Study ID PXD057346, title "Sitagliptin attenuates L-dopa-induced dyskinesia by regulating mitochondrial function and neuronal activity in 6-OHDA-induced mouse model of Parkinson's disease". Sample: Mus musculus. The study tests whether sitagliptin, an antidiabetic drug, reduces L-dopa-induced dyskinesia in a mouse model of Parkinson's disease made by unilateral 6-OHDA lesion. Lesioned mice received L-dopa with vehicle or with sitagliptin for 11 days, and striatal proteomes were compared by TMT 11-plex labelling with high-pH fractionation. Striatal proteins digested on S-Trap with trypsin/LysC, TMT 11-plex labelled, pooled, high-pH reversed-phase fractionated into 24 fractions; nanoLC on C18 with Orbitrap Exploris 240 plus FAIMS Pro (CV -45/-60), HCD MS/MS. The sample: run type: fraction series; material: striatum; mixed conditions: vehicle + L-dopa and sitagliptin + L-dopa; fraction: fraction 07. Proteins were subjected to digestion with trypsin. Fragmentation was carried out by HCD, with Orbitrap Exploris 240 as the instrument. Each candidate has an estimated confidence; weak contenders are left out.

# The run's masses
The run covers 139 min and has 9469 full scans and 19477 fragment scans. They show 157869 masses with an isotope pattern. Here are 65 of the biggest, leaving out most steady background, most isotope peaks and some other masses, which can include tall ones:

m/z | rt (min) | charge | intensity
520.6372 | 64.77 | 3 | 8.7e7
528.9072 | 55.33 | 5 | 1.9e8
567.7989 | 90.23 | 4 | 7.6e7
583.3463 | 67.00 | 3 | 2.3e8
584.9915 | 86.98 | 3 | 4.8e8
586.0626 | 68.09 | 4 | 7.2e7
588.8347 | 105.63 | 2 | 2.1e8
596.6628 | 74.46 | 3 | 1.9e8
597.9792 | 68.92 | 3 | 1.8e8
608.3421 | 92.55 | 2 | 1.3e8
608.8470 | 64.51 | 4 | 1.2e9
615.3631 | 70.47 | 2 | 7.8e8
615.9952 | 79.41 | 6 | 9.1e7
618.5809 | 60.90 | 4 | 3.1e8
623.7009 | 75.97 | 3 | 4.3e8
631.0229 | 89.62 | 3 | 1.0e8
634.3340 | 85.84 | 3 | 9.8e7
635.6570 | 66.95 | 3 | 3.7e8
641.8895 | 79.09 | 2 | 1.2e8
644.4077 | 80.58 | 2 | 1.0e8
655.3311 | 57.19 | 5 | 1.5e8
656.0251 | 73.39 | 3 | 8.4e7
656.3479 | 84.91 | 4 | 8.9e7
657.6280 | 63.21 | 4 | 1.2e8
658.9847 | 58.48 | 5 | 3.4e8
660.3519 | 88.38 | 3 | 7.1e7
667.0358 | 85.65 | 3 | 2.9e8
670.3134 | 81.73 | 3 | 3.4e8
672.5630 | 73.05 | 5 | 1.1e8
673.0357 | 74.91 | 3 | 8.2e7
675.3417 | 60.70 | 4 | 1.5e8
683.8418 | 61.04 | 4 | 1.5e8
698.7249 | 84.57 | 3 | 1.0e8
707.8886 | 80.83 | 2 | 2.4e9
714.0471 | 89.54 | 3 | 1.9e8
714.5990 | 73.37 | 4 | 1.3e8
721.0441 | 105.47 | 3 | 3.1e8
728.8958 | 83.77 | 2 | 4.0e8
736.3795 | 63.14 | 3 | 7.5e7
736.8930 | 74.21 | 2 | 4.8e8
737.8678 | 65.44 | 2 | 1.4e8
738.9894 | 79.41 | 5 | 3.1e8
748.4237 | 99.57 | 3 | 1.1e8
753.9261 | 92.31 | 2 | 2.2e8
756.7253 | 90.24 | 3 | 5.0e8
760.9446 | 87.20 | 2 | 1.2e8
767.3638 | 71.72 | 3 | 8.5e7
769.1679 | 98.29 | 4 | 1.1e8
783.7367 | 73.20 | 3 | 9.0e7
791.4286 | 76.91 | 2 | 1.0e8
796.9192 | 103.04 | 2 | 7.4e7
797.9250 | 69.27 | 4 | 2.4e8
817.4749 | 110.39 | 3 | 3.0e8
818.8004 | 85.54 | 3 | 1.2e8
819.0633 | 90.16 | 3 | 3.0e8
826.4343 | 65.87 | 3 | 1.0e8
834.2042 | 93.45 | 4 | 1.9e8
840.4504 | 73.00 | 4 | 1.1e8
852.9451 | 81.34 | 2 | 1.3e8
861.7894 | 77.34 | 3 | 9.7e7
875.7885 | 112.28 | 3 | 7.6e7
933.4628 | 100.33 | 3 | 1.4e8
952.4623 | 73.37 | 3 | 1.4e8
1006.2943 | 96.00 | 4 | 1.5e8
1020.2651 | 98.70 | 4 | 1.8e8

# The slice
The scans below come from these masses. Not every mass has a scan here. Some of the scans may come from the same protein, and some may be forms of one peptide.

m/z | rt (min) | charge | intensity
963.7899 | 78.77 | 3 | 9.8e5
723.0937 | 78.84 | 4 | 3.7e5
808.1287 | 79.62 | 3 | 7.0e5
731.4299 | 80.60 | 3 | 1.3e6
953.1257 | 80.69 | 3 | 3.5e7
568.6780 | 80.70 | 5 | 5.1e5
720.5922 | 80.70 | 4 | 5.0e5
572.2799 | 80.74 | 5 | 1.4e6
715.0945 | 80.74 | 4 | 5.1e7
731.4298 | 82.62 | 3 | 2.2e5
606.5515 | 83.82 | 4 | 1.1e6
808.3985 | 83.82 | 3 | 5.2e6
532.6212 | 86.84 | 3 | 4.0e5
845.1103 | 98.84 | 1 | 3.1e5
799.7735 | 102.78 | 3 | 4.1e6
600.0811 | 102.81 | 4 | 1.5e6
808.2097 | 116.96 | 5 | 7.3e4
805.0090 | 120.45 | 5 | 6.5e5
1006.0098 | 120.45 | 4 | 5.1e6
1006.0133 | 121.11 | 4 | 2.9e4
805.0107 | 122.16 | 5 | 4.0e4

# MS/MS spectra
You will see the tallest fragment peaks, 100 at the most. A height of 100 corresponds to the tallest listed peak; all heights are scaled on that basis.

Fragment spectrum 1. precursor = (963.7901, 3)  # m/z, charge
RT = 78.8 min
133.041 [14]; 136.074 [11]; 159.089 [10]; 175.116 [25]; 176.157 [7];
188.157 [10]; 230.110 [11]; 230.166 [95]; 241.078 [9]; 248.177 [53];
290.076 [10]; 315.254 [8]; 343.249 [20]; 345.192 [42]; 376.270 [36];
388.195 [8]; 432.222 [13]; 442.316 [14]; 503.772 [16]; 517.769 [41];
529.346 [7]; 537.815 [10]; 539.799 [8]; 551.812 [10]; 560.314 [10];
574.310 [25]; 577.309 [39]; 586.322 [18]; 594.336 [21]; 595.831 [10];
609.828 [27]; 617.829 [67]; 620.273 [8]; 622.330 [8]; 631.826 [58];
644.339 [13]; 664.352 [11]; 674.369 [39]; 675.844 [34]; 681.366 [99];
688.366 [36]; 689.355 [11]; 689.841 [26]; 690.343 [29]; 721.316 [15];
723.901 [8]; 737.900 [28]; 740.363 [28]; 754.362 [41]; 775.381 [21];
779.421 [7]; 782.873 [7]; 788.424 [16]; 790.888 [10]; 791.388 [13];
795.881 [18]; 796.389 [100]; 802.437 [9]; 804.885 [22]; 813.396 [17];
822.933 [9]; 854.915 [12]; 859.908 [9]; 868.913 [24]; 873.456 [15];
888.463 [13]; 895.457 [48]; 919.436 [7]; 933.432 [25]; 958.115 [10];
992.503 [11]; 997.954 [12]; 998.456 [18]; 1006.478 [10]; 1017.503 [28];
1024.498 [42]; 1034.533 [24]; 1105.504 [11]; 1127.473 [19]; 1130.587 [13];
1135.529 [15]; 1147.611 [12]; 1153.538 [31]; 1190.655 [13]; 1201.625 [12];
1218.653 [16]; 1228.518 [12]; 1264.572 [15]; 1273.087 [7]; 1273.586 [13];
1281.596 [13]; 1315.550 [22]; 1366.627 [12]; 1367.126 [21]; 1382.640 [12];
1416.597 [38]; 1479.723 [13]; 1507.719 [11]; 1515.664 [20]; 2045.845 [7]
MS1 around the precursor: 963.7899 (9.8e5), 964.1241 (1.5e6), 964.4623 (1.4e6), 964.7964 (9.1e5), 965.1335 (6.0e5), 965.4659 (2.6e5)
Proposed peptide: [TMT6plex]-DYRQLELAC[Carbamidomethyl]ETQEEVDSW[Dioxidation]K[TMT6plex]
How sure: 0.90
Protein: Dynamin-1 (Dnm1, P39053)
Explained peaks: 796.389 [y4] | 681.366 [y3] | 230.166 [whole tag] | 895.457 [y5] | 345.192 [b1] | 1024.498 [y6] | 754.362 [b10 2+] | 517.769 [b6 2+] | 577.309 [y2-NH3] | 376.270 [y1] | 1153.538 [y7] | 690.343 [b9 2+ 13C] | 1017.503 [b6-NH3] | 609.828 [b8 2+] | 689.841 [b9 2+] | 933.432 [b13 2+] | 574.310 [b7 2+] | 1034.533 [b6] | 868.913 [b12 2+] | 804.885 [b11 2+] | 775.381 [b4-NH3] | 594.336 [y2] | 998.456 [b14 2+ 13C] | 795.881 [b11-H2O 2+] | 1218.653 [b8] | 1264.572 [y8-NH3] | 1135.529 [y7-H2O] | 133.041 [imm(C(cam))] | 1273.586 [y18 2+ 13C] | 1130.587 [b7-NH3] | 1281.596 [y8] | 1190.655 [a8] | 1479.723 [a10] | 888.463 [b5-NH3] | 997.954 [b14 2+] | 1201.625 [b8-NH3] | 1147.611 [b7] | 1382.640 [y9] | 230.110 [internal-TQ] | 136.074 [imm(Y)] | 1507.719 [b10] | 664.352 [b3] | 159.089 [imm(W)] | 958.115 [p-NH3 3+] | 290.076 [internal-C[Carbamidomethyl]E] | 859.908 [b12-H2O 2+] | 388.195 [b4-NH3 2+] | 1273.087 [y18 2+]

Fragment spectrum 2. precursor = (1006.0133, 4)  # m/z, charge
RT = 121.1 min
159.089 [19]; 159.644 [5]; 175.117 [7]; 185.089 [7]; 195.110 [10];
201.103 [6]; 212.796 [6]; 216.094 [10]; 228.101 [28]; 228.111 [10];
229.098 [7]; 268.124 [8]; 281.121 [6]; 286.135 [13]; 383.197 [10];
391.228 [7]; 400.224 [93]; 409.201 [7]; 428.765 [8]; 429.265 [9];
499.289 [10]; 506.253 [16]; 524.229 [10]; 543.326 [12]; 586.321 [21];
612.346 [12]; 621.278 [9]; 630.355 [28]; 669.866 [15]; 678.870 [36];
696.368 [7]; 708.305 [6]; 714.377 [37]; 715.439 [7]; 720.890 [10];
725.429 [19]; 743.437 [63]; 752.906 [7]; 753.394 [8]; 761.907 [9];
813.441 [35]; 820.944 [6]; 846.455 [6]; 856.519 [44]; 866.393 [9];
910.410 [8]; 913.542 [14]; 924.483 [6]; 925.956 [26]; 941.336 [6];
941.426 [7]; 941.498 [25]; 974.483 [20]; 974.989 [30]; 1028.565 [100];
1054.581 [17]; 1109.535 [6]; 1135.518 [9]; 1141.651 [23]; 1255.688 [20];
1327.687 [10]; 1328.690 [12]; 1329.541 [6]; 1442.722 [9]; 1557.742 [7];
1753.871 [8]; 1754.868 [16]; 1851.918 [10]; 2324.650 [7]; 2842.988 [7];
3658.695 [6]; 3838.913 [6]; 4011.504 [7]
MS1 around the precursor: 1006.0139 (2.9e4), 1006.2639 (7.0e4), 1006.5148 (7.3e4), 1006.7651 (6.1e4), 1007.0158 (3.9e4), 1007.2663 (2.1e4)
Proposed peptide: [TMT6plex]-EALSIIGDINTTTVSTPMPPPVDDSWLQVQSVPAGR
How sure: 0.99
Protein: Dynamin-1 (Dnm1, P39053)
Explained peaks: 1028.565 [b8] | 400.224 [y4] | 743.437 [b5] | 856.519 [b6] | 714.377 [y7] | 813.441 [y8] | 974.989 [y18 2+ 13C] | 630.355 [b4] | 925.956 [y17 2+] | 941.498 [y9] | 1141.651 [b9] | 586.321 [y6] | 974.483 [y18 2+] | 1255.688 [b10] | 725.429 [b5-H2O] | 159.089 [imm(W)] | 1054.581 [y10] | 506.253 [internal-PPPVD] | 1754.868 [y16 13C] | 913.542 [b7] | 286.135 [internal-IGD] | 612.346 [b4-H2O] | 543.326 [b3] | 1328.690 [y12 13C] | 524.229 [internal-PPVDD] | 195.110 [internal-PP] | 1327.687 [y12] | 216.094 [internal-NT] | 383.197 [y4-NH3] | 499.289 [y5] | 1442.722 [y13] | 621.278 [internal-PPPVDD] | 1753.871 [y16] | 696.368 [y7-H2O] | 175.117 [y1] | 229.098 [internal-PM] | 409.201 [internal-PPVD] | 391.228 [internal-PPPV] | 1557.742 [y14] | 715.439 [a5] | 201.103 [internal-PM-CO] | 924.483 [y9-NH3]

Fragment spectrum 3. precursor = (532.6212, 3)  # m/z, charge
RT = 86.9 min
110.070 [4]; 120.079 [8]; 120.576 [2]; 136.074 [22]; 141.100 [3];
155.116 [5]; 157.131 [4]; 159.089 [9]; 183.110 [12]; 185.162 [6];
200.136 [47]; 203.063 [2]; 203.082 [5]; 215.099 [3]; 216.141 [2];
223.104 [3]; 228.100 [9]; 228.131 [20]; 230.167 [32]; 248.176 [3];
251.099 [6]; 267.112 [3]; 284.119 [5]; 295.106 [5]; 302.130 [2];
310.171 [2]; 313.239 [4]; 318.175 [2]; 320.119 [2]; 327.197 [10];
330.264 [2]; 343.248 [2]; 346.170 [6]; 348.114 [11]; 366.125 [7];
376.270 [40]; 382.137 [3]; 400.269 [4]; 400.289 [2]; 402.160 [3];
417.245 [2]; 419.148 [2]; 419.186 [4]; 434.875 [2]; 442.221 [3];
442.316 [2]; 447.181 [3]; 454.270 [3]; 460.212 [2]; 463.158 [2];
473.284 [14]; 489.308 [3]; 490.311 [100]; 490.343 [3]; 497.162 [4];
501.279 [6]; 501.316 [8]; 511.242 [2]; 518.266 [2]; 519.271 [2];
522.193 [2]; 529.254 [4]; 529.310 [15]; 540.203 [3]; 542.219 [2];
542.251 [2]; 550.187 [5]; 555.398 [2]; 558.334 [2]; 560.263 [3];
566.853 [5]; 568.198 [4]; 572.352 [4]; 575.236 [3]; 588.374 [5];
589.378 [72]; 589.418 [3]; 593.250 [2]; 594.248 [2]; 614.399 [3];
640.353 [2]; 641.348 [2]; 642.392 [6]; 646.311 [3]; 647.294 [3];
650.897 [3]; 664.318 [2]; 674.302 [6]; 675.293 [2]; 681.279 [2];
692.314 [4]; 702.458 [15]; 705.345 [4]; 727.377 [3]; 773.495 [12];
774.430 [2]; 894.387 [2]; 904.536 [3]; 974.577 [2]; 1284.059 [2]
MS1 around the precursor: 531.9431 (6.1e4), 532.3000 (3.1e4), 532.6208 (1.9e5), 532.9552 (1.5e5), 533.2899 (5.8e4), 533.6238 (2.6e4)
Proposed peptide: NLVDSYMAIVNK[TMT6plex]
How sure: 0.99
Protein: Dynamin-1 (Dnm1, P39053)
Explained peaks: 490.311 [y2] | 589.378 [y3] | 200.136 [a2] | 376.270 [y1] | 230.167 [whole tag] | 136.074 [imm(Y)] | 228.131 [b2] | 702.458 [y4] | 473.284 [y2-NH3] | 773.495 [y5] | 348.114 [internal-DSY-H2O] | 327.197 [b3] | 366.125 [internal-DSY] | 251.099 [internal-SY] | 674.302 [b6-H2O] | 284.119 [internal-VDS-H2O] | 295.106 [internal-YM] | 203.082 [internal-MA] | 692.314 [b6] | 497.162 [internal-DSYM] | 572.352 [y3-NH3] | 529.254 [b5] | 215.099 [internal-VD] | 904.536 [y6] | 267.112 [internal-YM-CO] | 382.137 [internal-SYM] | 223.104 [internal-SY-CO] | 442.221 [b4] | 203.063 [internal-DS] | 675.293 [b6-NH3] | 511.242 [b5-H2O] | 302.130 [internal-VDS] | 664.318 [a6] | 894.387 [b8] | 310.171 [b3-NH3]

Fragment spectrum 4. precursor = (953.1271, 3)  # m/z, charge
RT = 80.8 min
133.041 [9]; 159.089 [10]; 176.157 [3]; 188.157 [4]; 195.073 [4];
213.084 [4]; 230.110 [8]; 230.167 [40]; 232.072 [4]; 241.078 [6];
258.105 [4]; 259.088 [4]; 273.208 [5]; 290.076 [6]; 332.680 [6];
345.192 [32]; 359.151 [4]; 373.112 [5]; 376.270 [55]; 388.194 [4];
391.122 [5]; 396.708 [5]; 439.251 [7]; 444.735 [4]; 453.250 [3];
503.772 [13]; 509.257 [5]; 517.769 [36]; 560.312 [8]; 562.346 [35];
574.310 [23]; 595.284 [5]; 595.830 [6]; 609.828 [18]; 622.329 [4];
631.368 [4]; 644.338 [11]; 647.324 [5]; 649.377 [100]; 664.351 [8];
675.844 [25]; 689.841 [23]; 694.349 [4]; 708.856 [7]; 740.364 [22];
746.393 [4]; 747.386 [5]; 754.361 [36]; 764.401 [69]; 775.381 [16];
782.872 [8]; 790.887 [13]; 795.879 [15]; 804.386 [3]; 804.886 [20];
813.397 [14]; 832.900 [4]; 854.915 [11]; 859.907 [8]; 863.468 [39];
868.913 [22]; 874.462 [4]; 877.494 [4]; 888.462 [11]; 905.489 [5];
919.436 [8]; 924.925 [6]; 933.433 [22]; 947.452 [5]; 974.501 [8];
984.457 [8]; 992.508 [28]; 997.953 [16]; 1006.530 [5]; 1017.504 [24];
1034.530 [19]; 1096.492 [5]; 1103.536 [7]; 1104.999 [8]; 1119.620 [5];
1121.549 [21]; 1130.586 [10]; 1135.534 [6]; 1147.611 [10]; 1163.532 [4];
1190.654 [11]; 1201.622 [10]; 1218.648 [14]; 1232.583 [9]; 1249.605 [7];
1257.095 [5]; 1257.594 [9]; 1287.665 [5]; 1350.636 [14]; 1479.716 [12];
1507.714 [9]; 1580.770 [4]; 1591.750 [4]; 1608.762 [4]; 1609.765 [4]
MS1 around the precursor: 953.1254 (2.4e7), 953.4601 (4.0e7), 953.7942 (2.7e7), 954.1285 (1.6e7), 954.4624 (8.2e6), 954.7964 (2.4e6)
Against scan 1, the neutral mass is about 31.99 Da lighter. Recurring here: that scan's b9 2+, b10, b10 2+, b11 2+, b12 2+, b13 2+, b14 2+ and y1. Moved by the same mass: scan 1's y2 to 562.346, y3 to 649.377, y4 to 764.401, y5 to 863.468, y6 to 992.508.
Proposed peptide: [TMT6plex]-DYRQLELAC[Carbamidomethyl]ETQEEVDSWK[TMT6plex]
How sure: 0.99
Protein: Dynamin-1 (Dnm1, P39053)
Explained peaks: 649.377 [y3] | 764.401 [y4] | 376.270 [y1] | 230.167 [whole tag] | 863.468 [y5] | 754.361 [b10 2+] | 517.769 [b6 2+] | 562.346 [y2] | 345.192 [b1] | 992.508 [y6] | 1017.504 [b6-NH3] | 574.310 [b7 2+] | 689.841 [b9 2+] | 868.913 [b12 2+] | 933.433 [b13 2+] | 1121.549 [y7] | 804.886 [b11 2+] | 1034.530 [b6] | 609.828 [b8 2+] | 775.381 [b4-NH3] | 997.953 [b14 2+] | 795.879 [b11-H2O 2+] | 1218.648 [b8] | 1479.716 [a10] | 1190.654 [a8] | 888.462 [b5-NH3] | 1201.622 [b8-NH3] | 1130.586 [b7-NH3] | 1147.611 [b7] | 159.089 [imm(W)] | 1257.594 [y18 2+ 13C] | 1507.714 [b10] | 133.041 [imm(C(cam))] | 1232.583 [y8-NH3] | 230.110 [internal-TQ] | 1104.999 [b16 2+] | 859.907 [b12-H2O 2+] | 664.351 [b3] | 974.501 [y6-H2O] | 1249.605 [y8] | 1103.536 [y7-H2O] | 290.076 [internal-C[Carbamidomethyl]E] | 924.925 [b13-NH3 2+] | 332.680 [b3 2+] | 241.078 [internal-EE-H2O] | 905.489 [b5] | 1257.095 [y18 2+] | 396.708 [b4 2+] | 509.257 [b6-NH3 2+] | 1096.492 [b16-NH3 2+] | 647.324 [b3-NH3] | 947.452 [p-NH3 3+] | 1006.530 [a6] | 1119.620 [a7] | 373.112 [internal-C[Carbamidomethyl]ET-H2O] | 391.122 [internal-C[Carbamidomethyl]ET] | 1580.770 [a11] | 1609.765 [b11 13C] | 258.105 [internal-QE] | 259.088 [internal-EE] | 877.494 [a5] | 232.072 [internal-AC[Carbamidomethyl]] | 746.393 [y4-H2O] | 359.151 [internal-ETQ] | 388.194 [b4-NH3 2+] | 631.368 [y3-H2O] | 444.735 [b5-NH3 2+] | 1608.762 [b11] | 1591.750 [b11-NH3] | 453.250 [b5 2+]

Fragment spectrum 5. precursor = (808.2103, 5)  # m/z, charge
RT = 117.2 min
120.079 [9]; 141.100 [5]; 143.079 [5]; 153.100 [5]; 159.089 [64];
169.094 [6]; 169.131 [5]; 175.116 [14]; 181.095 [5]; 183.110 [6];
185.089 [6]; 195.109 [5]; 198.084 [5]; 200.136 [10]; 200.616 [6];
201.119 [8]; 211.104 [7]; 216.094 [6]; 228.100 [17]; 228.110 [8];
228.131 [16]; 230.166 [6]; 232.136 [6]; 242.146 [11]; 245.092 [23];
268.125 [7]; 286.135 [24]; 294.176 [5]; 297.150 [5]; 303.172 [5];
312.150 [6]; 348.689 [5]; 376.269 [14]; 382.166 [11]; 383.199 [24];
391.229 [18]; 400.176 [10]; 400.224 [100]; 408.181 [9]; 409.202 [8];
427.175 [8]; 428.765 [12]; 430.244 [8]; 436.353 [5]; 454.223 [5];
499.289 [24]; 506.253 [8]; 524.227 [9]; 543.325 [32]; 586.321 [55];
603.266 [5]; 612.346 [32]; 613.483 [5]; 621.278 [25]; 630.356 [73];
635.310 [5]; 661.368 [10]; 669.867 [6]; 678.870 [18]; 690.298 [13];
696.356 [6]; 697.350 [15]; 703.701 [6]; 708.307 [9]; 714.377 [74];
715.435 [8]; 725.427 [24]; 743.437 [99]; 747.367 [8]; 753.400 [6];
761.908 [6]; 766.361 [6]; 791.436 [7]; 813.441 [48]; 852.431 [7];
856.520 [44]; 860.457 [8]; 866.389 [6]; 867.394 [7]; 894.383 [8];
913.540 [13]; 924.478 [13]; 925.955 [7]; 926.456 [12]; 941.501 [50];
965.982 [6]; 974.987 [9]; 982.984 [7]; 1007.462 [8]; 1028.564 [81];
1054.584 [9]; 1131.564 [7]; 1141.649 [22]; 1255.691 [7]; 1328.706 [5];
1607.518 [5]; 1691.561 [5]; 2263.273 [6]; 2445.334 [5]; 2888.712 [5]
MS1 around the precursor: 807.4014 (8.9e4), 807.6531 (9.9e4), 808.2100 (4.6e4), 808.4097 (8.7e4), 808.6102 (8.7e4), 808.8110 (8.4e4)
Compared with scan 2, this peptide measures about 15.99 Da heavier. Recurring here: scan 2's y4, y5, y6, y7, y8, y9, y10 and y17 2+.
Proposed peptide: [TMT6plex]-EALSIIGDINTTTVSTPM[Oxidation]PPPVDDSWLQVQSVPAGR
How sure: 0.99
Protein: Dynamin-1 (Dnm1, P39053)
Explained peaks: 400.224 [y4] | 743.437 [b5] | 1028.564 [b8] | 714.377 [y7] | 630.356 [b4] | 159.089 [imm(W)] | 586.321 [y6] | 941.501 [y9] | 813.441 [y8] | 856.520 [b6] | 612.346 [b4-H2O] | 543.325 [b3] | 621.278 [internal-PPPVDD] | 725.427 [b5-H2O] | 499.289 [y5] | 286.135 [internal-IGD] | 383.199 [y4-NH3] | 245.092 [internal-PM[Oxidation]] | 1141.649 [b9] | 391.229 [internal-PPPV] | 228.131 [internal-IN] | 697.350 [y7-NH3] | 175.116 [y1] | 913.540 [b7] | 924.478 [y9-NH3] | 926.456 [y17 2+ 13C] | 242.146 [internal-LQ] | 200.136 [internal-IN-CO] | 400.176 [internal-GDIN] | 1054.584 [y10] | 524.227 [internal-PPVDD] | 430.244 [b2] | 427.175 [internal-PVDD] | 409.202 [internal-PPVD] | 201.119 [internal-LS] | 506.253 [internal-PPPVD] | 1255.691 [b10] | 925.955 [y17 2+] | 230.166 [whole tag] | 169.094 [internal-PA] | 216.094 [internal-NT] | 200.616 [y4 2+] | 232.136 [y2] | 312.150 [internal-PVD] | 183.110 [internal-LS-H2O] | 141.100 [internal-PA-CO] | 303.172 [y3] | 348.689 [y7-H2O 2+] | 195.109 [internal-PP] | 635.310 [internal-PM[Oxidation]PPPV] | 198.084 [internal-NT-H2O] | 294.176 [internal-PPV]

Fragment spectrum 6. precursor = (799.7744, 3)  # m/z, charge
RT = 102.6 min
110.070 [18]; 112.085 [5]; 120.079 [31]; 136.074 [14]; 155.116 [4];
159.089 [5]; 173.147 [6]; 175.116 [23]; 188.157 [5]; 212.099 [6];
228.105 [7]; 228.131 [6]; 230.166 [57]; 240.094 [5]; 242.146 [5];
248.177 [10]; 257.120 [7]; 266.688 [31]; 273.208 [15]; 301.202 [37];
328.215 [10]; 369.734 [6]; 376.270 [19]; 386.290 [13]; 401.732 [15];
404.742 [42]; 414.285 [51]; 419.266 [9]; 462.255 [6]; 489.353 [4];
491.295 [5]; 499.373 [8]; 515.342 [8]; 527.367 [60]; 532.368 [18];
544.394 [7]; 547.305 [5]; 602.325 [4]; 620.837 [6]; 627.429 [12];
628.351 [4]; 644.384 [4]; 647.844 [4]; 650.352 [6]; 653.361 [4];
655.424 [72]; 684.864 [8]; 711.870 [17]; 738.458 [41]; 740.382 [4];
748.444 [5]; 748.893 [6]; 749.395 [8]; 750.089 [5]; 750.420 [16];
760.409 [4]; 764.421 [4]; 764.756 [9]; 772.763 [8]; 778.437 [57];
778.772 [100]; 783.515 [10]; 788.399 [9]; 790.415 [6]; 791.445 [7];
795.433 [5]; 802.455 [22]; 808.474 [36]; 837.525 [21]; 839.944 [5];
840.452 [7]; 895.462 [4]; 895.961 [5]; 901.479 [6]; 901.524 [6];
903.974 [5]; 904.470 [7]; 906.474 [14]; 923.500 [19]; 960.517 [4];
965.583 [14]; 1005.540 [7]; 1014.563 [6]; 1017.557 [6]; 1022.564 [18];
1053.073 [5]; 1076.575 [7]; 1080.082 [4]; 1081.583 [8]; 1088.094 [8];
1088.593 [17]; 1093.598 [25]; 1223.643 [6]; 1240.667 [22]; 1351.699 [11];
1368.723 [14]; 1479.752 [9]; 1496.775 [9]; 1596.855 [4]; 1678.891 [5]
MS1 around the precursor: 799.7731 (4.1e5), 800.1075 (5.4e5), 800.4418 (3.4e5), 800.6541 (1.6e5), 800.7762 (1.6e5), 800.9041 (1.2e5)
Proposed peptide: [TMT6plex]-ALLQM[Oxidation]VQQFAVDFEK[TMT6plex]R
How sure: 0.99
Protein: Dynamin-1 (Dnm1, P39053) (or a close relative)
Explained peaks: 778.772 [p-CH4SO 3+ 13C] | 655.424 [b4] | 527.367 [b3] | 778.437 [p-CH4SO 3+] | 230.166 [whole tag] | 414.285 [b2] | 404.742 [y4 2+] | 738.458 [b5-CH4SO] | 301.202 [b1] | 808.474 [y4] | 120.079 [imm(F)] | 266.688 [y2 2+] | 1093.598 [y7] | 175.116 [y1] | 802.455 [b5] | 1240.667 [y8] | 837.525 [b6-CH4SO] | 923.500 [y5] | 1022.564 [y6] | 532.368 [y2] | 273.208 [a1] | 965.583 [b7-CH4SO] | 906.474 [y5-NH3] | 1368.723 [y9] | 386.290 [a2] | 627.429 [a4] | 1351.699 [y9-NH3] | 1479.752 [y10-NH3] | 1496.775 [y10] | 499.373 [a3] | 684.864 [y9 2+] | 515.342 [y2-NH3] | 749.395 [internal-DFEK[TMT6plex]] | 257.120 [internal-QQ] | 1005.540 [y6-NH3] | 1076.575 [y7-NH3] | 791.445 [y4-NH3] | 620.837 [y8 2+] | 901.524 [b6] | 228.131 [internal-VQ] | 1223.643 [y8-NH3] | 748.893 [y10 2+] | 462.255 [y5 2+] | 547.305 [y7 2+] | 112.085 [imm(R-NH3)] | 1678.891 [y12-CH4SO] | 242.146 [internal-LQ] | 644.384 [y3-NH3] | 740.382 [y10-NH3 2+]

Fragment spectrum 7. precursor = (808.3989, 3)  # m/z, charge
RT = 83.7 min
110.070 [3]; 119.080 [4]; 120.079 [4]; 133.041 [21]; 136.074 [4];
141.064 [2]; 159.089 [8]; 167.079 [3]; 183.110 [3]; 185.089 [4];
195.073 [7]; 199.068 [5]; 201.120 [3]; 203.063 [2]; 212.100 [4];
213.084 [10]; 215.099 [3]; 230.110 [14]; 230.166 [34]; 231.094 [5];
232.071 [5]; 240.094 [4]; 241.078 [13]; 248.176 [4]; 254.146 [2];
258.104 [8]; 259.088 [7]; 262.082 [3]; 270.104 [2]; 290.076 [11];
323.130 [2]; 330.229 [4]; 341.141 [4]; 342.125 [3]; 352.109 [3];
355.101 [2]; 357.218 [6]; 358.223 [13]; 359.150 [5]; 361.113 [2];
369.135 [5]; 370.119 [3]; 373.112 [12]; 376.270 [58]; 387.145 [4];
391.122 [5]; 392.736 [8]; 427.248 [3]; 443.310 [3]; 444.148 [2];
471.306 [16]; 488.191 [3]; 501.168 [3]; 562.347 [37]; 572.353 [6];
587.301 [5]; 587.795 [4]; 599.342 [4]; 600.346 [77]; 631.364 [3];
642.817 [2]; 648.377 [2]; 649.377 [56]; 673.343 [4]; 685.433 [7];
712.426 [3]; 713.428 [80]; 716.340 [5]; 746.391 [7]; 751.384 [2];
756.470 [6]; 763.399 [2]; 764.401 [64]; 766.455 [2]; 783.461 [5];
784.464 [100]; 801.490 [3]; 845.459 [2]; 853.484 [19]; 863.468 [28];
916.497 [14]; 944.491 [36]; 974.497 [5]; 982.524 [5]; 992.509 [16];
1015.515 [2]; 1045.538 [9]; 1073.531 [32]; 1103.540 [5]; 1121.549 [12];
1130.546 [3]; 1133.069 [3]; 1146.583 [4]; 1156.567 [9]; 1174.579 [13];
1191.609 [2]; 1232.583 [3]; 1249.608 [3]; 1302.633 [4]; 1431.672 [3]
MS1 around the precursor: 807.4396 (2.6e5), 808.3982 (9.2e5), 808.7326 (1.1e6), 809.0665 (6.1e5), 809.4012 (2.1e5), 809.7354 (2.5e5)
Compared with scan 4, this peptide measures about 434.18 Da lighter. The peaks in common include scan 4's y1, y2, y3, y4, y5, y6, y7 and y8. Moved by the same mass: scan 4's b5 to 471.306 (b2 here), b6 to 600.346 (b3 here), b7 to 713.428 (b4 here), b8 to 784.464 (b5 here), b10 to 1073.531 (b7 here).
Proposed peptide: [TMT6plex]-QLELAC[Carbamidomethyl]ETQEEVDSWK[TMT6plex]
How sure: 0.99
Protein: Dynamin-1 (Dnm1, P39053)
Explained peaks: 784.464 [b5] | 713.428 [b4] | 600.346 [b3] | 764.401 [y4] | 376.270 [y1] | 649.377 [y3] | 562.347 [y2] | 944.491 [b6] | 230.166 [whole tag] | 1073.531 [b7] | 863.468 [y5] | 133.041 [imm(C(cam))] | 471.306 [b2] | 992.509 [y6] | 230.110 [internal-TQ] | 916.497 [a6] | 1174.579 [b8] | 358.223 [b1] | 241.078 [internal-EE-H2O] | 1121.549 [y7] | 373.112 [internal-C[Carbamidomethyl]ET-H2O] | 290.076 [internal-C[Carbamidomethyl]E] | 213.084 [internal-ET-H2O] | 1156.567 [b8-H2O] | 1045.538 [a7] | 258.104 [internal-QE] | 159.089 [imm(W)] | 685.433 [a4] | 259.088 [internal-EE] | 746.391 [y4-H2O] | 756.470 [a5] | 572.353 [a3] | 974.497 [y6-H2O] | 359.150 [internal-ETQ] | 1103.540 [y7-H2O] | 391.122 [internal-C[Carbamidomethyl]ET] | 231.094 [internal-ET] | 232.071 [internal-AC[Carbamidomethyl]] | 369.135 [internal-QEE-H2O] | 240.094 [internal-QE-H2O] | 212.100 [internal-TQ-H2O] | 341.141 [internal-ETQ-H2O] | 1302.633 [b9] | 387.145 [internal-QEE] | 330.229 [a1] | 1146.583 [a8] | 262.082 [internal-C[Carbamidomethyl]E-CO] | 427.248 [internal-LELA] | 1249.608 [y8] | 1232.583 [y8-NH3] | 215.099 [internal-VD] | 631.364 [y3-H2O] | 488.191 [internal-ETQE] | 1431.672 [b10] | 443.310 [a2] | 361.113 [internal-AC[Carbamidomethyl]E] | 766.455 [b5-H2O] | 845.459 [y5-H2O] | 203.063 [internal-DS]

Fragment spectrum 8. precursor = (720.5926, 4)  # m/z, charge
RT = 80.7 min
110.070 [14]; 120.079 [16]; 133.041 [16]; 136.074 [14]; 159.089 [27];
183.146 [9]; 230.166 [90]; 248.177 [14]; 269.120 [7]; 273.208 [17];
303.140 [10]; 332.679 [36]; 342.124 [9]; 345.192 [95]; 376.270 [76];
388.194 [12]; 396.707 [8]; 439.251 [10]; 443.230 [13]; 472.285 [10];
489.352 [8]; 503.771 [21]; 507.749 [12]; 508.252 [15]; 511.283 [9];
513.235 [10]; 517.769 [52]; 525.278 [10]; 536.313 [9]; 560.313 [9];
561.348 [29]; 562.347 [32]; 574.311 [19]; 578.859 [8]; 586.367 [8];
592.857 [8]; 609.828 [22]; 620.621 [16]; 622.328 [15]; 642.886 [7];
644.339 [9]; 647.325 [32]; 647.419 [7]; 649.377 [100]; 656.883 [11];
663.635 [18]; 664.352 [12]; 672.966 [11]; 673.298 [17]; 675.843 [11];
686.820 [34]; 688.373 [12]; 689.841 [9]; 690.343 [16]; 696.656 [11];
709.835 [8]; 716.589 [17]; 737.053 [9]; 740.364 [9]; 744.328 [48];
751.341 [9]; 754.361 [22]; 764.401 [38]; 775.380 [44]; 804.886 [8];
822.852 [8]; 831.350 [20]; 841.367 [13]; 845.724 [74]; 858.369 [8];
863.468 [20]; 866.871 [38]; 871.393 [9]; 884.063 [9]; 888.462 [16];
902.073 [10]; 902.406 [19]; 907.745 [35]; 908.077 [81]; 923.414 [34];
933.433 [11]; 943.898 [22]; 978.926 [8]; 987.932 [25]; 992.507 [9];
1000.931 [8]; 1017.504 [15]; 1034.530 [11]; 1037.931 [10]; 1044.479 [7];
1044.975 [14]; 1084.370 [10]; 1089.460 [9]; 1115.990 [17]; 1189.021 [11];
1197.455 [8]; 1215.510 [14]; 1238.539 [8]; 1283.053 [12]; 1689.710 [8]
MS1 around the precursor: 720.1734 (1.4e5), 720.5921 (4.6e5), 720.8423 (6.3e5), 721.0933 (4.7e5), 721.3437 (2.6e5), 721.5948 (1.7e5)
Against scan 4, the neutral mass is about 21.98 Da heavier. Recurring here: that scan's b10 2+, b11 2+, b13 2+, y1, y2, y3, y4 and y5. Moved by the same mass, divided by the ion's charge: that scan's b16 2+ to 1115.990.
Proposed peptide: [TMT6plex]-DYRQLELAC[Carbamidomethyl]ETQEEVDSWK[TMT6plex] with a sodium ion in place of a proton (+21.982 Da) (unlocalised)
How sure: 0.90
Protein: Dynamin-1 (Dnm1, P39053)
Explained peaks: 649.377 [y3] | 345.192 [b1] | 230.166 [whole tag] | 376.270 [y1] | 845.724 [y18 3+] | 517.769 [b6 2+] | 775.380 [b4-NH3] | 764.401 [y4] | 866.871 [y12 2+] | 332.679 [b3 2+] | 923.414 [y13 2+] | 686.820 [y9 2+] | 562.347 [y2] | 647.325 [b3-NH3] | 159.089 [imm(W)] | 987.932 [y14 2+] | 754.361 [b10 2+] | 609.828 [b8 2+] | 831.350 [y11 2+] | 863.468 [y5] | 574.311 [b7 2+] | 1115.990 [b16 2+] | 888.462 [b5-NH3] | 133.041 [imm(C(cam))] | 508.252 [b2] | 1017.504 [b6-NH3] | 136.074 [imm(Y)] | 1044.975 [y15 2+ 13C] | 507.749 [y6 2+] | 664.352 [b3] | 388.194 [b4-NH3 2+] | 1034.530 [b6] | 933.433 [b13 2+] | 751.341 [y10 2+] | 689.841 [b9 2+] | 396.707 [b4 2+] | 804.886 [b11 2+] | 978.926 [y14-H2O 2+] | 1044.479 [y15 2+]

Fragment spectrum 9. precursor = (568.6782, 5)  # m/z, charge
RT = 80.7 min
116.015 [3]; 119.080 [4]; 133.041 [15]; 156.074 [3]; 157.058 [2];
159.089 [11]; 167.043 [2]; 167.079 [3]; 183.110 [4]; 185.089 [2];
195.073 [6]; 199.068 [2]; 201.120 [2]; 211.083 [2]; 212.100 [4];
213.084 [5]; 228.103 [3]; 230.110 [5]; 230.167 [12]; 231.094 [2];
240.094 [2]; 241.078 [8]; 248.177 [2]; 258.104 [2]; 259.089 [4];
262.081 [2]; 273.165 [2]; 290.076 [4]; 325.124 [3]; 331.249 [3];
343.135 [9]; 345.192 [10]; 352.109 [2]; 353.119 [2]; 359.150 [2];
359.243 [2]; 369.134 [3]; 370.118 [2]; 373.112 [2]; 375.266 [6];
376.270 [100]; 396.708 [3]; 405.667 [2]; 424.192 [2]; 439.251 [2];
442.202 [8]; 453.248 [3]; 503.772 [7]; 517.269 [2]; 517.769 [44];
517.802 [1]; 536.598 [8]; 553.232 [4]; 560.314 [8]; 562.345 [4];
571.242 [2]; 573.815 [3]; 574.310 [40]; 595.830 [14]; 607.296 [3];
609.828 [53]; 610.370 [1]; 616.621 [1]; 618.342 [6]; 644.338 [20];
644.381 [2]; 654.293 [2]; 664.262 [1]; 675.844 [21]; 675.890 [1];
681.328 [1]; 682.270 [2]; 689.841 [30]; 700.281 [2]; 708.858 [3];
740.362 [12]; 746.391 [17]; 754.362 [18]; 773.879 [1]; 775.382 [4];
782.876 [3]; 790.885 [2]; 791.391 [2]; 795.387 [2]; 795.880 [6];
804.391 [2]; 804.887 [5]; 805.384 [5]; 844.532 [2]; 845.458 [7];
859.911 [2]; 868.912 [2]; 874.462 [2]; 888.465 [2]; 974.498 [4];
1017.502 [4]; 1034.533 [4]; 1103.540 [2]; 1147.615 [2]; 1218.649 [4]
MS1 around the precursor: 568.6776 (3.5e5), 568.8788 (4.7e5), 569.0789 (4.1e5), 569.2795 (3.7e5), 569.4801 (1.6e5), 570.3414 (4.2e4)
Relative to scan 4, the neutral mass is about 18.00 Da lighter. The peaks in common include that scan's b8, b8 2+, b9 2+, b10 2+, b11 2+, b12 2+, y1 and y2. Moved by the same mass: that scan's y4 to 746.391, y5 to 845.458, y6 to 974.498, y7 to 1103.540.
Proposed peptide: [TMT6plex]-DYRQLELAC[Carbamidomethyl]ETQEEVDS[Dehydrated]WK[TMT6plex]
How sure: 0.60
Other contenders: [TMT6plex]-DYRQLELAC[Carbamidomethyl]ETQEEVD[Dehydrated]SWK[TMT6plex], probability 0.30
The doubt is over which residue is modified.
Protein: Dynamin-1 (Dnm1, P39053)
Explained peaks for the leading candidate: 376.270 [y1] | 609.828 [b8 2+] | 517.769 [b6 2+] | 574.310 [b7 2+] | 689.841 [b9 2+] | 754.362 [b10 2+] | 746.391 [y4] | 133.041 [imm(C(cam))] | 230.167 [whole tag] | 159.089 [imm(W)] | 345.192 [b1] | 241.078 [internal-EE-H2O] | 845.458 [y5] | 795.880 [b11-H2O 2+] | 230.110 [internal-TQ] | 805.384 [b11 2+ 13C] | 213.084 [internal-ET-H2O] | 804.887 [b11 2+] | 1218.649 [b8] | 1017.502 [b6-NH3] | 562.345 [y2] | 974.498 [y6] | 1034.533 [b6] | 212.100 [internal-TQ-H2O] | 290.076 [internal-C[Carbamidomethyl]E] | 775.382 [b4-NH3] | 259.089 [internal-EE] | 453.248 [b5 2+] | 396.708 [b4 2+] | 607.296 [y8-H2O 2+] | 231.094 [internal-ET] | 1103.540 [y7] | 258.104 [internal-QE] | 1147.615 [b7] | 868.912 [b12 2+] | 273.165 [y2-NH3 2+] | 888.465 [b5-NH3] | 859.911 [b12-H2O 2+] | 240.094 [internal-QE-H2O] | 359.150 [internal-ETQ] | 262.081 [internal-C[Carbamidomethyl]E-CO] | 359.243 [y1-NH3] | 681.328 [b9-NH3 2+]

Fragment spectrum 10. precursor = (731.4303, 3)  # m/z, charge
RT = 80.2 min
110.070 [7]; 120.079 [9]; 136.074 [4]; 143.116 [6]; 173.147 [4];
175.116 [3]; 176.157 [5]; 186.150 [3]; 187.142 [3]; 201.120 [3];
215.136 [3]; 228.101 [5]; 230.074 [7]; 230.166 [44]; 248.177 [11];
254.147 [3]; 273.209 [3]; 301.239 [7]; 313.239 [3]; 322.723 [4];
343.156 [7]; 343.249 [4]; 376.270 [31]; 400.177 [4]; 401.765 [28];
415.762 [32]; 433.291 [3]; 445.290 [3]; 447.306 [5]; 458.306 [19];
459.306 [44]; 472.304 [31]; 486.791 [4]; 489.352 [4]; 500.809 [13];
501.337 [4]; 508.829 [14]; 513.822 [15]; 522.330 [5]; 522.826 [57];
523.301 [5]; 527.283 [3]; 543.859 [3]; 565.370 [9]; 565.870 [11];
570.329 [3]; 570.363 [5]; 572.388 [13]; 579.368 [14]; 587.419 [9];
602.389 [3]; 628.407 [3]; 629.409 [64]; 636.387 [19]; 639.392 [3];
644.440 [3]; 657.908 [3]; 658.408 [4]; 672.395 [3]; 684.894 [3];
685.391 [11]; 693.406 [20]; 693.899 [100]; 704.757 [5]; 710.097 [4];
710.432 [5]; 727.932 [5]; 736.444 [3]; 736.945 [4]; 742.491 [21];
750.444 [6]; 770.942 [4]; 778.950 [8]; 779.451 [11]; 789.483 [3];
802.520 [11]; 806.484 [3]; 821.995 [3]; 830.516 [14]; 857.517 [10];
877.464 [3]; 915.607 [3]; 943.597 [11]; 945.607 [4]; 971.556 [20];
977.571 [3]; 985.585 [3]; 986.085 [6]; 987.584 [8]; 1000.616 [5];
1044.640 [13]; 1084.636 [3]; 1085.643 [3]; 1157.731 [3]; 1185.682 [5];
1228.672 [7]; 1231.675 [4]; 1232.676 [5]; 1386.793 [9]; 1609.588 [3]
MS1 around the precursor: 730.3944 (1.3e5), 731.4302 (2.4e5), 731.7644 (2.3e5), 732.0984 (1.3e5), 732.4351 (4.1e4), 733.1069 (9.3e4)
Proposed peptide: [TMT6plex]-K[TMT6plex]GWLTINN[Deamidated]IGIM[Oxidation]K[TMT6plex]
How sure: 0.80
Other contenders: [TMT6plex]-K[TMT6plex]GWLTIN[Deamidated]NIGIM[Oxidation]K[TMT6plex], probability 0.20
The doubt is over which residue is modified.
Protein: Dynamin-1 (Dnm1, P39053)
Explained peaks for the leading candidate: 693.899 [b8 2+] | 629.409 [y4-CH4SO] | 522.826 [b5 2+] | 230.166 [whole tag] | 459.306 [y2-CH4SO] | 415.762 [b3 2+] | 472.304 [b4 2+] | 376.270 [y1] | 742.491 [y5-CH4SO] | 971.556 [y7-CH4SO] | 693.406 [y4] | 636.387 [y3] | 513.822 [b5-H2O 2+] | 579.368 [b6 2+] | 830.516 [b3] | 1044.640 [b5] | 572.388 [y3-CH4SO] | 779.451 [b10 2+ 13C] | 685.391 [b8-NH3 2+] | 802.520 [a3] | 943.597 [b4] | 857.517 [y6-CH4SO] | 587.419 [b1] | 1386.793 [b8] | 778.950 [b10 2+] | 343.156 [internal-INN[Deamidated]] | 230.074 [internal-NN[Deamidated]] | 750.444 [b9 2+] | 570.363 [b6-H2O 2+] | 710.432 [p-CH4SO 3+ 13C] | 523.301 [y2] | 1232.676 [y9-H2O 13C] | 1185.682 [y9-CH4SO] | 1231.675 [y9-H2O] | 322.723 [b2 2+] | 400.177 [internal-NN[Deamidated]IG] | 710.097 [p-CH4SO 3+] | 915.607 [a4] | 187.142 [internal-LT-CO] | 1085.643 [y8-CH4SO 13C] | 644.440 [b2] | 1157.731 [b6] | 215.136 [internal-LT] | 1084.636 [y8-CH4SO] | 806.484 [y5] | 684.894 [b8-H2O 2+]

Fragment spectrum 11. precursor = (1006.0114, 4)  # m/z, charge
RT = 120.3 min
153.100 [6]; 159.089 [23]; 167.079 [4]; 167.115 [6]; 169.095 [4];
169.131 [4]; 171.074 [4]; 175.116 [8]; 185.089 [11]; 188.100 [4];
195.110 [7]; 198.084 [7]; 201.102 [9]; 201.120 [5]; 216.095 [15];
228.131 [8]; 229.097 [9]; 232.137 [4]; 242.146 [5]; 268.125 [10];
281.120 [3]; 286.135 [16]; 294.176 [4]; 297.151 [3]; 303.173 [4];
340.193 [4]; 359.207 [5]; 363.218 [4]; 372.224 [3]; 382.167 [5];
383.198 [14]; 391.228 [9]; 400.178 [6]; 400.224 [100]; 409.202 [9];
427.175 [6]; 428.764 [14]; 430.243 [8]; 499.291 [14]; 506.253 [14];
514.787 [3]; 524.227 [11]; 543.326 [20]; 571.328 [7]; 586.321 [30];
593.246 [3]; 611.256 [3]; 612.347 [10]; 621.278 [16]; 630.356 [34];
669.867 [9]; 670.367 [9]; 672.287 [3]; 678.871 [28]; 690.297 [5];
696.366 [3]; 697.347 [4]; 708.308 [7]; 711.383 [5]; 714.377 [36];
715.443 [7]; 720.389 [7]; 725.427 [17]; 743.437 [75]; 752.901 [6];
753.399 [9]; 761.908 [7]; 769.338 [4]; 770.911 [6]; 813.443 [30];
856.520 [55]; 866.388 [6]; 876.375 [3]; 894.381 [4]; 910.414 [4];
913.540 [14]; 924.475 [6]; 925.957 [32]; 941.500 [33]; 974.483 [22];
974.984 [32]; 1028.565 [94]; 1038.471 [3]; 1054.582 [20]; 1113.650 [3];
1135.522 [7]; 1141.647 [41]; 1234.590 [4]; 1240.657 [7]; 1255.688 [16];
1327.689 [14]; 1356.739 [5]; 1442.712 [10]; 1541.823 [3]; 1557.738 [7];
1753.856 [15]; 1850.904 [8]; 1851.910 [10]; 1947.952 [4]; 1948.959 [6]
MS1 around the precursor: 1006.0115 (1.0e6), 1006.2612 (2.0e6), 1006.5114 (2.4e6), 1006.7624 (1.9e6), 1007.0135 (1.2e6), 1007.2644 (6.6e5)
The same precursor as scan 2. Recurring here: that scan's y9, y10, y12, y13, y14, y16, y17 2+ and y18 2+.
Proposed peptide: [TMT6plex]-EALSIIGDINTTTVSTPMPPPVDDSWLQVQSVPAGR
How sure: 0.99
Protein: Dynamin-1 (Dnm1, P39053)
Explained peaks: 400.224 [y4] | 1028.565 [b8] | 743.437 [b5] | 856.520 [b6] | 1141.647 [b9] | 714.377 [y7] | 630.356 [b4] | 941.500 [y9] | 925.957 [y17 2+] | 974.984 [y18 2+ 13C] | 813.443 [y8] | 586.321 [y6] | 159.089 [imm(W)] | 974.483 [y18 2+] | 543.326 [b3] | 1054.582 [y10] | 725.427 [b5-H2O] | 286.135 [internal-IGD] | 621.278 [internal-PPPVDD] | 1255.688 [b10] | 1753.856 [y16] | 216.095 [internal-NT] | 506.253 [internal-PPPVD] | 913.540 [b7] | 1327.689 [y12] | 499.291 [y5] | 383.198 [y4-NH3] | 524.227 [internal-PPVDD] | 1851.910 [y17 13C] | 612.347 [b4-H2O] | 1442.712 [y13] | 409.202 [internal-PPVD] | 391.228 [internal-PPPV] | 201.102 [internal-PM-CO] | 229.097 [internal-PM] | 1850.904 [y17] | 228.131 [internal-IN] | 175.116 [y1] | 430.243 [b2] | 715.443 [a5] | 195.110 [internal-PP] | 198.084 [internal-NT-H2O] | 1240.657 [y11] | 1557.738 [y14] | 1948.959 [y18 13C] | 924.475 [y9-NH3] | 400.178 [internal-GDIN] | 167.115 [internal-PP-CO] | 427.175 [internal-PVDD] | 1356.739 [b11] | 359.207 [b1] | 201.120 [internal-LS] | 242.146 [internal-LQ] | 232.137 [y2] | 697.347 [y7-NH3] | 188.100 [internal-NT-CO] | 169.095 [internal-PA] | 1947.952 [y18] | 303.173 [y3] | 294.176 [internal-PPV] | 611.256 [internal-PPVDDS] | 1113.650 [a9] | 696.366 [y7-H2O]

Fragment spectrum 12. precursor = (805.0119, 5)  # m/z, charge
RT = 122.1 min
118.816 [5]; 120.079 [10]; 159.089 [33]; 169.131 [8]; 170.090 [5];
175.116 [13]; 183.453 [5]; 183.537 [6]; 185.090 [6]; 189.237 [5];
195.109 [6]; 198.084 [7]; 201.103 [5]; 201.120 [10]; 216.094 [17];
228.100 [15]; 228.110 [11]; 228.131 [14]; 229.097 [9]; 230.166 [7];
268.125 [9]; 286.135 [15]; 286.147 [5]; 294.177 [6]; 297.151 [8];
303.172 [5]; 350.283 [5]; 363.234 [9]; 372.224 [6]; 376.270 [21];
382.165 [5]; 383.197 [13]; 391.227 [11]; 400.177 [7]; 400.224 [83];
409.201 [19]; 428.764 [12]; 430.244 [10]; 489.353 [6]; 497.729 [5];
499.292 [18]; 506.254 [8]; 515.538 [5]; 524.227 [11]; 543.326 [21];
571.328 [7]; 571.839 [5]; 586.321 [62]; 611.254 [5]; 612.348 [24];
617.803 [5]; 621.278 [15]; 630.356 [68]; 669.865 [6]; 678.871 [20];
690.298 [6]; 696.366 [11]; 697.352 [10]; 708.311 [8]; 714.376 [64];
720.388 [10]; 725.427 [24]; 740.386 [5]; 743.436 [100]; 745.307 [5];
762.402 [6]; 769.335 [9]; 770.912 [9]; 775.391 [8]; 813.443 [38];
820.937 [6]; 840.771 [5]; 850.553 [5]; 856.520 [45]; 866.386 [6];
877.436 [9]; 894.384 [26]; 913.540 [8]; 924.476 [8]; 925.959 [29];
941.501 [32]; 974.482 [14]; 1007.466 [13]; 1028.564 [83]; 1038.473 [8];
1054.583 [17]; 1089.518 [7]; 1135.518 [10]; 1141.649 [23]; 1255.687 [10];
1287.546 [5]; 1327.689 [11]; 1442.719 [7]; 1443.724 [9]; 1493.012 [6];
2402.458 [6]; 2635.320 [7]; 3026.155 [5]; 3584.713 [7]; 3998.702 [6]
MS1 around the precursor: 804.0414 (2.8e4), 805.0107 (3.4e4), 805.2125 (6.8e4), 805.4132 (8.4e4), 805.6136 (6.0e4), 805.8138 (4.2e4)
The same neutral mass as scan 2, in a different charge state. The peaks in common include scan 2's y7, y8, y9, y10, y12, y13, y17 2+ and y18 2+.
Proposed peptide: [TMT6plex]-EALSIIGDINTTTVSTPMPPPVDDSWLQVQSVPAGR
How sure: 0.99
Protein: Dynamin-1 (Dnm1, P39053)
Explained peaks: 743.436 [b5] | 1028.564 [b8] | 400.224 [y4] | 630.356 [b4] | 714.376 [y7] | 586.321 [y6] | 856.520 [b6] | 813.443 [y8] | 159.089 [imm(W)] | 941.501 [y9] | 925.959 [y17 2+] | 725.427 [b5-H2O] | 612.348 [b4-H2O] | 1141.649 [b9] | 543.326 [b3] | 409.201 [internal-PPVD] | 499.292 [y5] | 1054.583 [y10] | 216.094 [internal-NT] | 621.278 [internal-PPPVDD] | 286.135 [internal-IGD] | 228.131 [internal-IN] | 974.482 [y18 2+] | 383.197 [y4-NH3] | 175.116 [y1] | 1327.689 [y12] | 524.227 [internal-PPVDD] | 696.366 [y7-H2O] | 391.227 [internal-PPPV] | 697.352 [y7-NH3] | 1255.687 [b10] | 430.244 [b2] | 201.120 [internal-LS] | 877.436 [y16 2+] | 1443.724 [y13 13C] | 229.097 [internal-PM] | 913.540 [b7] | 506.254 [internal-PPPVD] | 924.476 [y9-NH3] | 1442.719 [y13] | 400.177 [internal-GDIN] | 230.166 [whole tag] | 198.084 [internal-NT-H2O] | 195.109 [internal-PP] | 294.177 [internal-PPV] | 201.103 [internal-PM-CO] | 611.254 [internal-PPVDDS] | 286.147 [y3-NH3] | 303.172 [y3]

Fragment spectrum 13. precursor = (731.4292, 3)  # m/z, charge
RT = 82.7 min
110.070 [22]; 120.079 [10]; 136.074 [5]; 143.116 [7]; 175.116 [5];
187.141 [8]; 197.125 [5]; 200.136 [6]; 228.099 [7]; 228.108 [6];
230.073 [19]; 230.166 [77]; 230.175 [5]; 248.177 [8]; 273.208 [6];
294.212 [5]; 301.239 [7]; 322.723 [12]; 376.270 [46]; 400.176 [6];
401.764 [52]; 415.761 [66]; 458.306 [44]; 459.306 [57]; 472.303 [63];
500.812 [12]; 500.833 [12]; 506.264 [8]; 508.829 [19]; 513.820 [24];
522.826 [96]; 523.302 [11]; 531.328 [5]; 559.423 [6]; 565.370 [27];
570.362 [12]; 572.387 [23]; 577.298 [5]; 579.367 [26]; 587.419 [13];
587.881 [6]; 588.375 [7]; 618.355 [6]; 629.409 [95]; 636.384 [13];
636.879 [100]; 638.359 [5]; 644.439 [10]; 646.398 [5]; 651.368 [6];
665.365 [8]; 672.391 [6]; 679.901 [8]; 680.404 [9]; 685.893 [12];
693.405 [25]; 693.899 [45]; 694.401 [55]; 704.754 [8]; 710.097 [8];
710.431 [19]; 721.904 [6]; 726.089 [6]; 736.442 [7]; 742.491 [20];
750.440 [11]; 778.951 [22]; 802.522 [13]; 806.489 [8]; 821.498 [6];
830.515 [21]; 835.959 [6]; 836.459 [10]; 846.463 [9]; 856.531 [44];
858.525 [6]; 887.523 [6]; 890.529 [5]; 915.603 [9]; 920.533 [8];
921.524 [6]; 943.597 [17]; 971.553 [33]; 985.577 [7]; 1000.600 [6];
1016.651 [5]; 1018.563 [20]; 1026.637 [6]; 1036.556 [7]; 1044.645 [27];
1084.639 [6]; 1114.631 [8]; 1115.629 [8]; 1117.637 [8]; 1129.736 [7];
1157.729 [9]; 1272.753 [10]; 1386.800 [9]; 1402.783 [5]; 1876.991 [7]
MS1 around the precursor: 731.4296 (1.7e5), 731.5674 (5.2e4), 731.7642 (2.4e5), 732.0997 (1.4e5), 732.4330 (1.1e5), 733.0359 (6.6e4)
Proposed peptide: [TMT6plex]-K[TMT6plex]GWLTIN[Deamidated]NIGIM[Oxidation]K[TMT6plex]
How sure: 0.99
Protein: Dynamin-1 (Dnm1, P39053)
Explained peaks: 636.879 [b7 2+] | 522.826 [b5 2+] | 629.409 [y4-CH4SO] | 230.166 [whole tag] | 415.761 [b3 2+] | 472.303 [b4 2+] | 459.306 [y2-CH4SO] | 694.401 [b8 2+ 13C] | 376.270 [y1] | 693.899 [b8 2+] | 856.531 [y6-CH4SO] | 971.553 [y7-CH4SO] | 1044.645 [b5] | 579.367 [b6 2+] | 693.405 [y4] | 513.820 [b5-H2O 2+] | 572.387 [y3-CH4SO] | 778.951 [b10 2+] | 830.515 [b3] | 742.491 [y5-CH4SO] | 710.431 [p-CH4SO 3+ 13C] | 230.073 [internal-N[Deamidated]N] | 943.597 [b4] | 636.384 [y3] | 802.522 [a3] | 587.419 [b1] | 570.362 [b6-H2O 2+] | 322.723 [b2 2+] | 523.302 [y2] | 750.440 [b9 2+] | 644.439 [b2] | 1272.753 [b7] | 915.603 [a4] | 1157.729 [b6] | 1386.800 [b8] | 920.533 [y6] | 806.489 [y5] | 710.097 [p-CH4SO 3+] | 1129.736 [a6] | 1084.639 [y8-CH4SO] | 1026.637 [b5-H2O] | 559.423 [a1] | 400.176 [internal-N[Deamidated]NIG] | 1016.651 [a5] | 294.212 [b1 2+]

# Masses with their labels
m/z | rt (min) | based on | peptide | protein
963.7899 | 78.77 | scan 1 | [TMT6plex]-DYRQLELAC[Carbamidomethyl]ETQEEVDSW[Dioxidation]K[TMT6plex] | Dnm1
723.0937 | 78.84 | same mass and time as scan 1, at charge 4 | [TMT6plex]-DYRQLELAC[Carbamidomethyl]ETQEEVDSW[Dioxidation]K[TMT6plex] | Dnm1
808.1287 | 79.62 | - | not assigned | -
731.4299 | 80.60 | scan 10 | [TMT6plex]-K[TMT6plex]GWLTINN[Deamidated]IGIM[Oxidation]K[TMT6plex] (site uncertain) | Dnm1
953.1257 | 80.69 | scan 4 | [TMT6plex]-DYRQLELAC[Carbamidomethyl]ETQEEVDSWK[TMT6plex] | Dnm1
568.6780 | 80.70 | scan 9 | [TMT6plex]-DYRQLELAC[Carbamidomethyl]ETQEEVDS[Dehydrated]WK[TMT6plex] (site uncertain) | Dnm1
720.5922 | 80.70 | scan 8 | [TMT6plex]-DYRQLELAC[Carbamidomethyl]ETQEEVDSWK[TMT6plex] + a sodium ion in place of a proton (+21.982 Da) (site open) | Dnm1
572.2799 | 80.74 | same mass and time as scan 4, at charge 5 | [TMT6plex]-DYRQLELAC[Carbamidomethyl]ETQEEVDSWK[TMT6plex] | Dnm1
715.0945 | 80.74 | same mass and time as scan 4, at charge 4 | [TMT6plex]-DYRQLELAC[Carbamidomethyl]ETQEEVDSWK[TMT6plex] | Dnm1
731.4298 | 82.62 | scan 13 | [TMT6plex]-K[TMT6plex]GWLTIN[Deamidated]NIGIM[Oxidation]K[TMT6plex] | Dnm1
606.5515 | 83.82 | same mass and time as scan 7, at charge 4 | [TMT6plex]-QLELAC[Carbamidomethyl]ETQEEVDSWK[TMT6plex] | Dnm1
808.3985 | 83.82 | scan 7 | [TMT6plex]-QLELAC[Carbamidomethyl]ETQEEVDSWK[TMT6plex] | Dnm1
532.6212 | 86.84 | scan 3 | NLVDSYMAIVNK[TMT6plex] | Dnm1
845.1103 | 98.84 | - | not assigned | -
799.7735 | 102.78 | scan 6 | [TMT6plex]-ALLQM[Oxidation]VQQFAVDFEK[TMT6plex]R | Dnm1 (or a close relative)
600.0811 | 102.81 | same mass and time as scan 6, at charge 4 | [TMT6plex]-ALLQM[Oxidation]VQQFAVDFEK[TMT6plex]R | Dnm1 (or a close relative)
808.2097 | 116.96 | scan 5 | [TMT6plex]-EALSIIGDINTTTVSTPM[Oxidation]PPPVDDSWLQVQSVPAGR | Dnm1
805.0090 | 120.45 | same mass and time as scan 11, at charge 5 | [TMT6plex]-EALSIIGDINTTTVSTPMPPPVDDSWLQVQSVPAGR | Dnm1
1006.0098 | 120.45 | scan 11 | [TMT6plex]-EALSIIGDINTTTVSTPMPPPVDDSWLQVQSVPAGR | Dnm1
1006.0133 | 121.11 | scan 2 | [TMT6plex]-EALSIIGDINTTTVSTPMPPPVDDSWLQVQSVPAGR | Dnm1
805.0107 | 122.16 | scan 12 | [TMT6plex]-EALSIIGDINTTTVSTPMPPPVDDSWLQVQSVPAGR | Dnm1

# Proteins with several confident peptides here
- Scans 1, 2, 3, 4, 5, 6, 7, 8, 9, 10, 11, 12 and 13: 6 peptides of Dynamin-1 (Dnm1, P39053). These scans cover residues 328-343, 523-535, 599-617, 664-675 and 737-772 of its 867 residues. 1 of the peptides could also come from a close relative.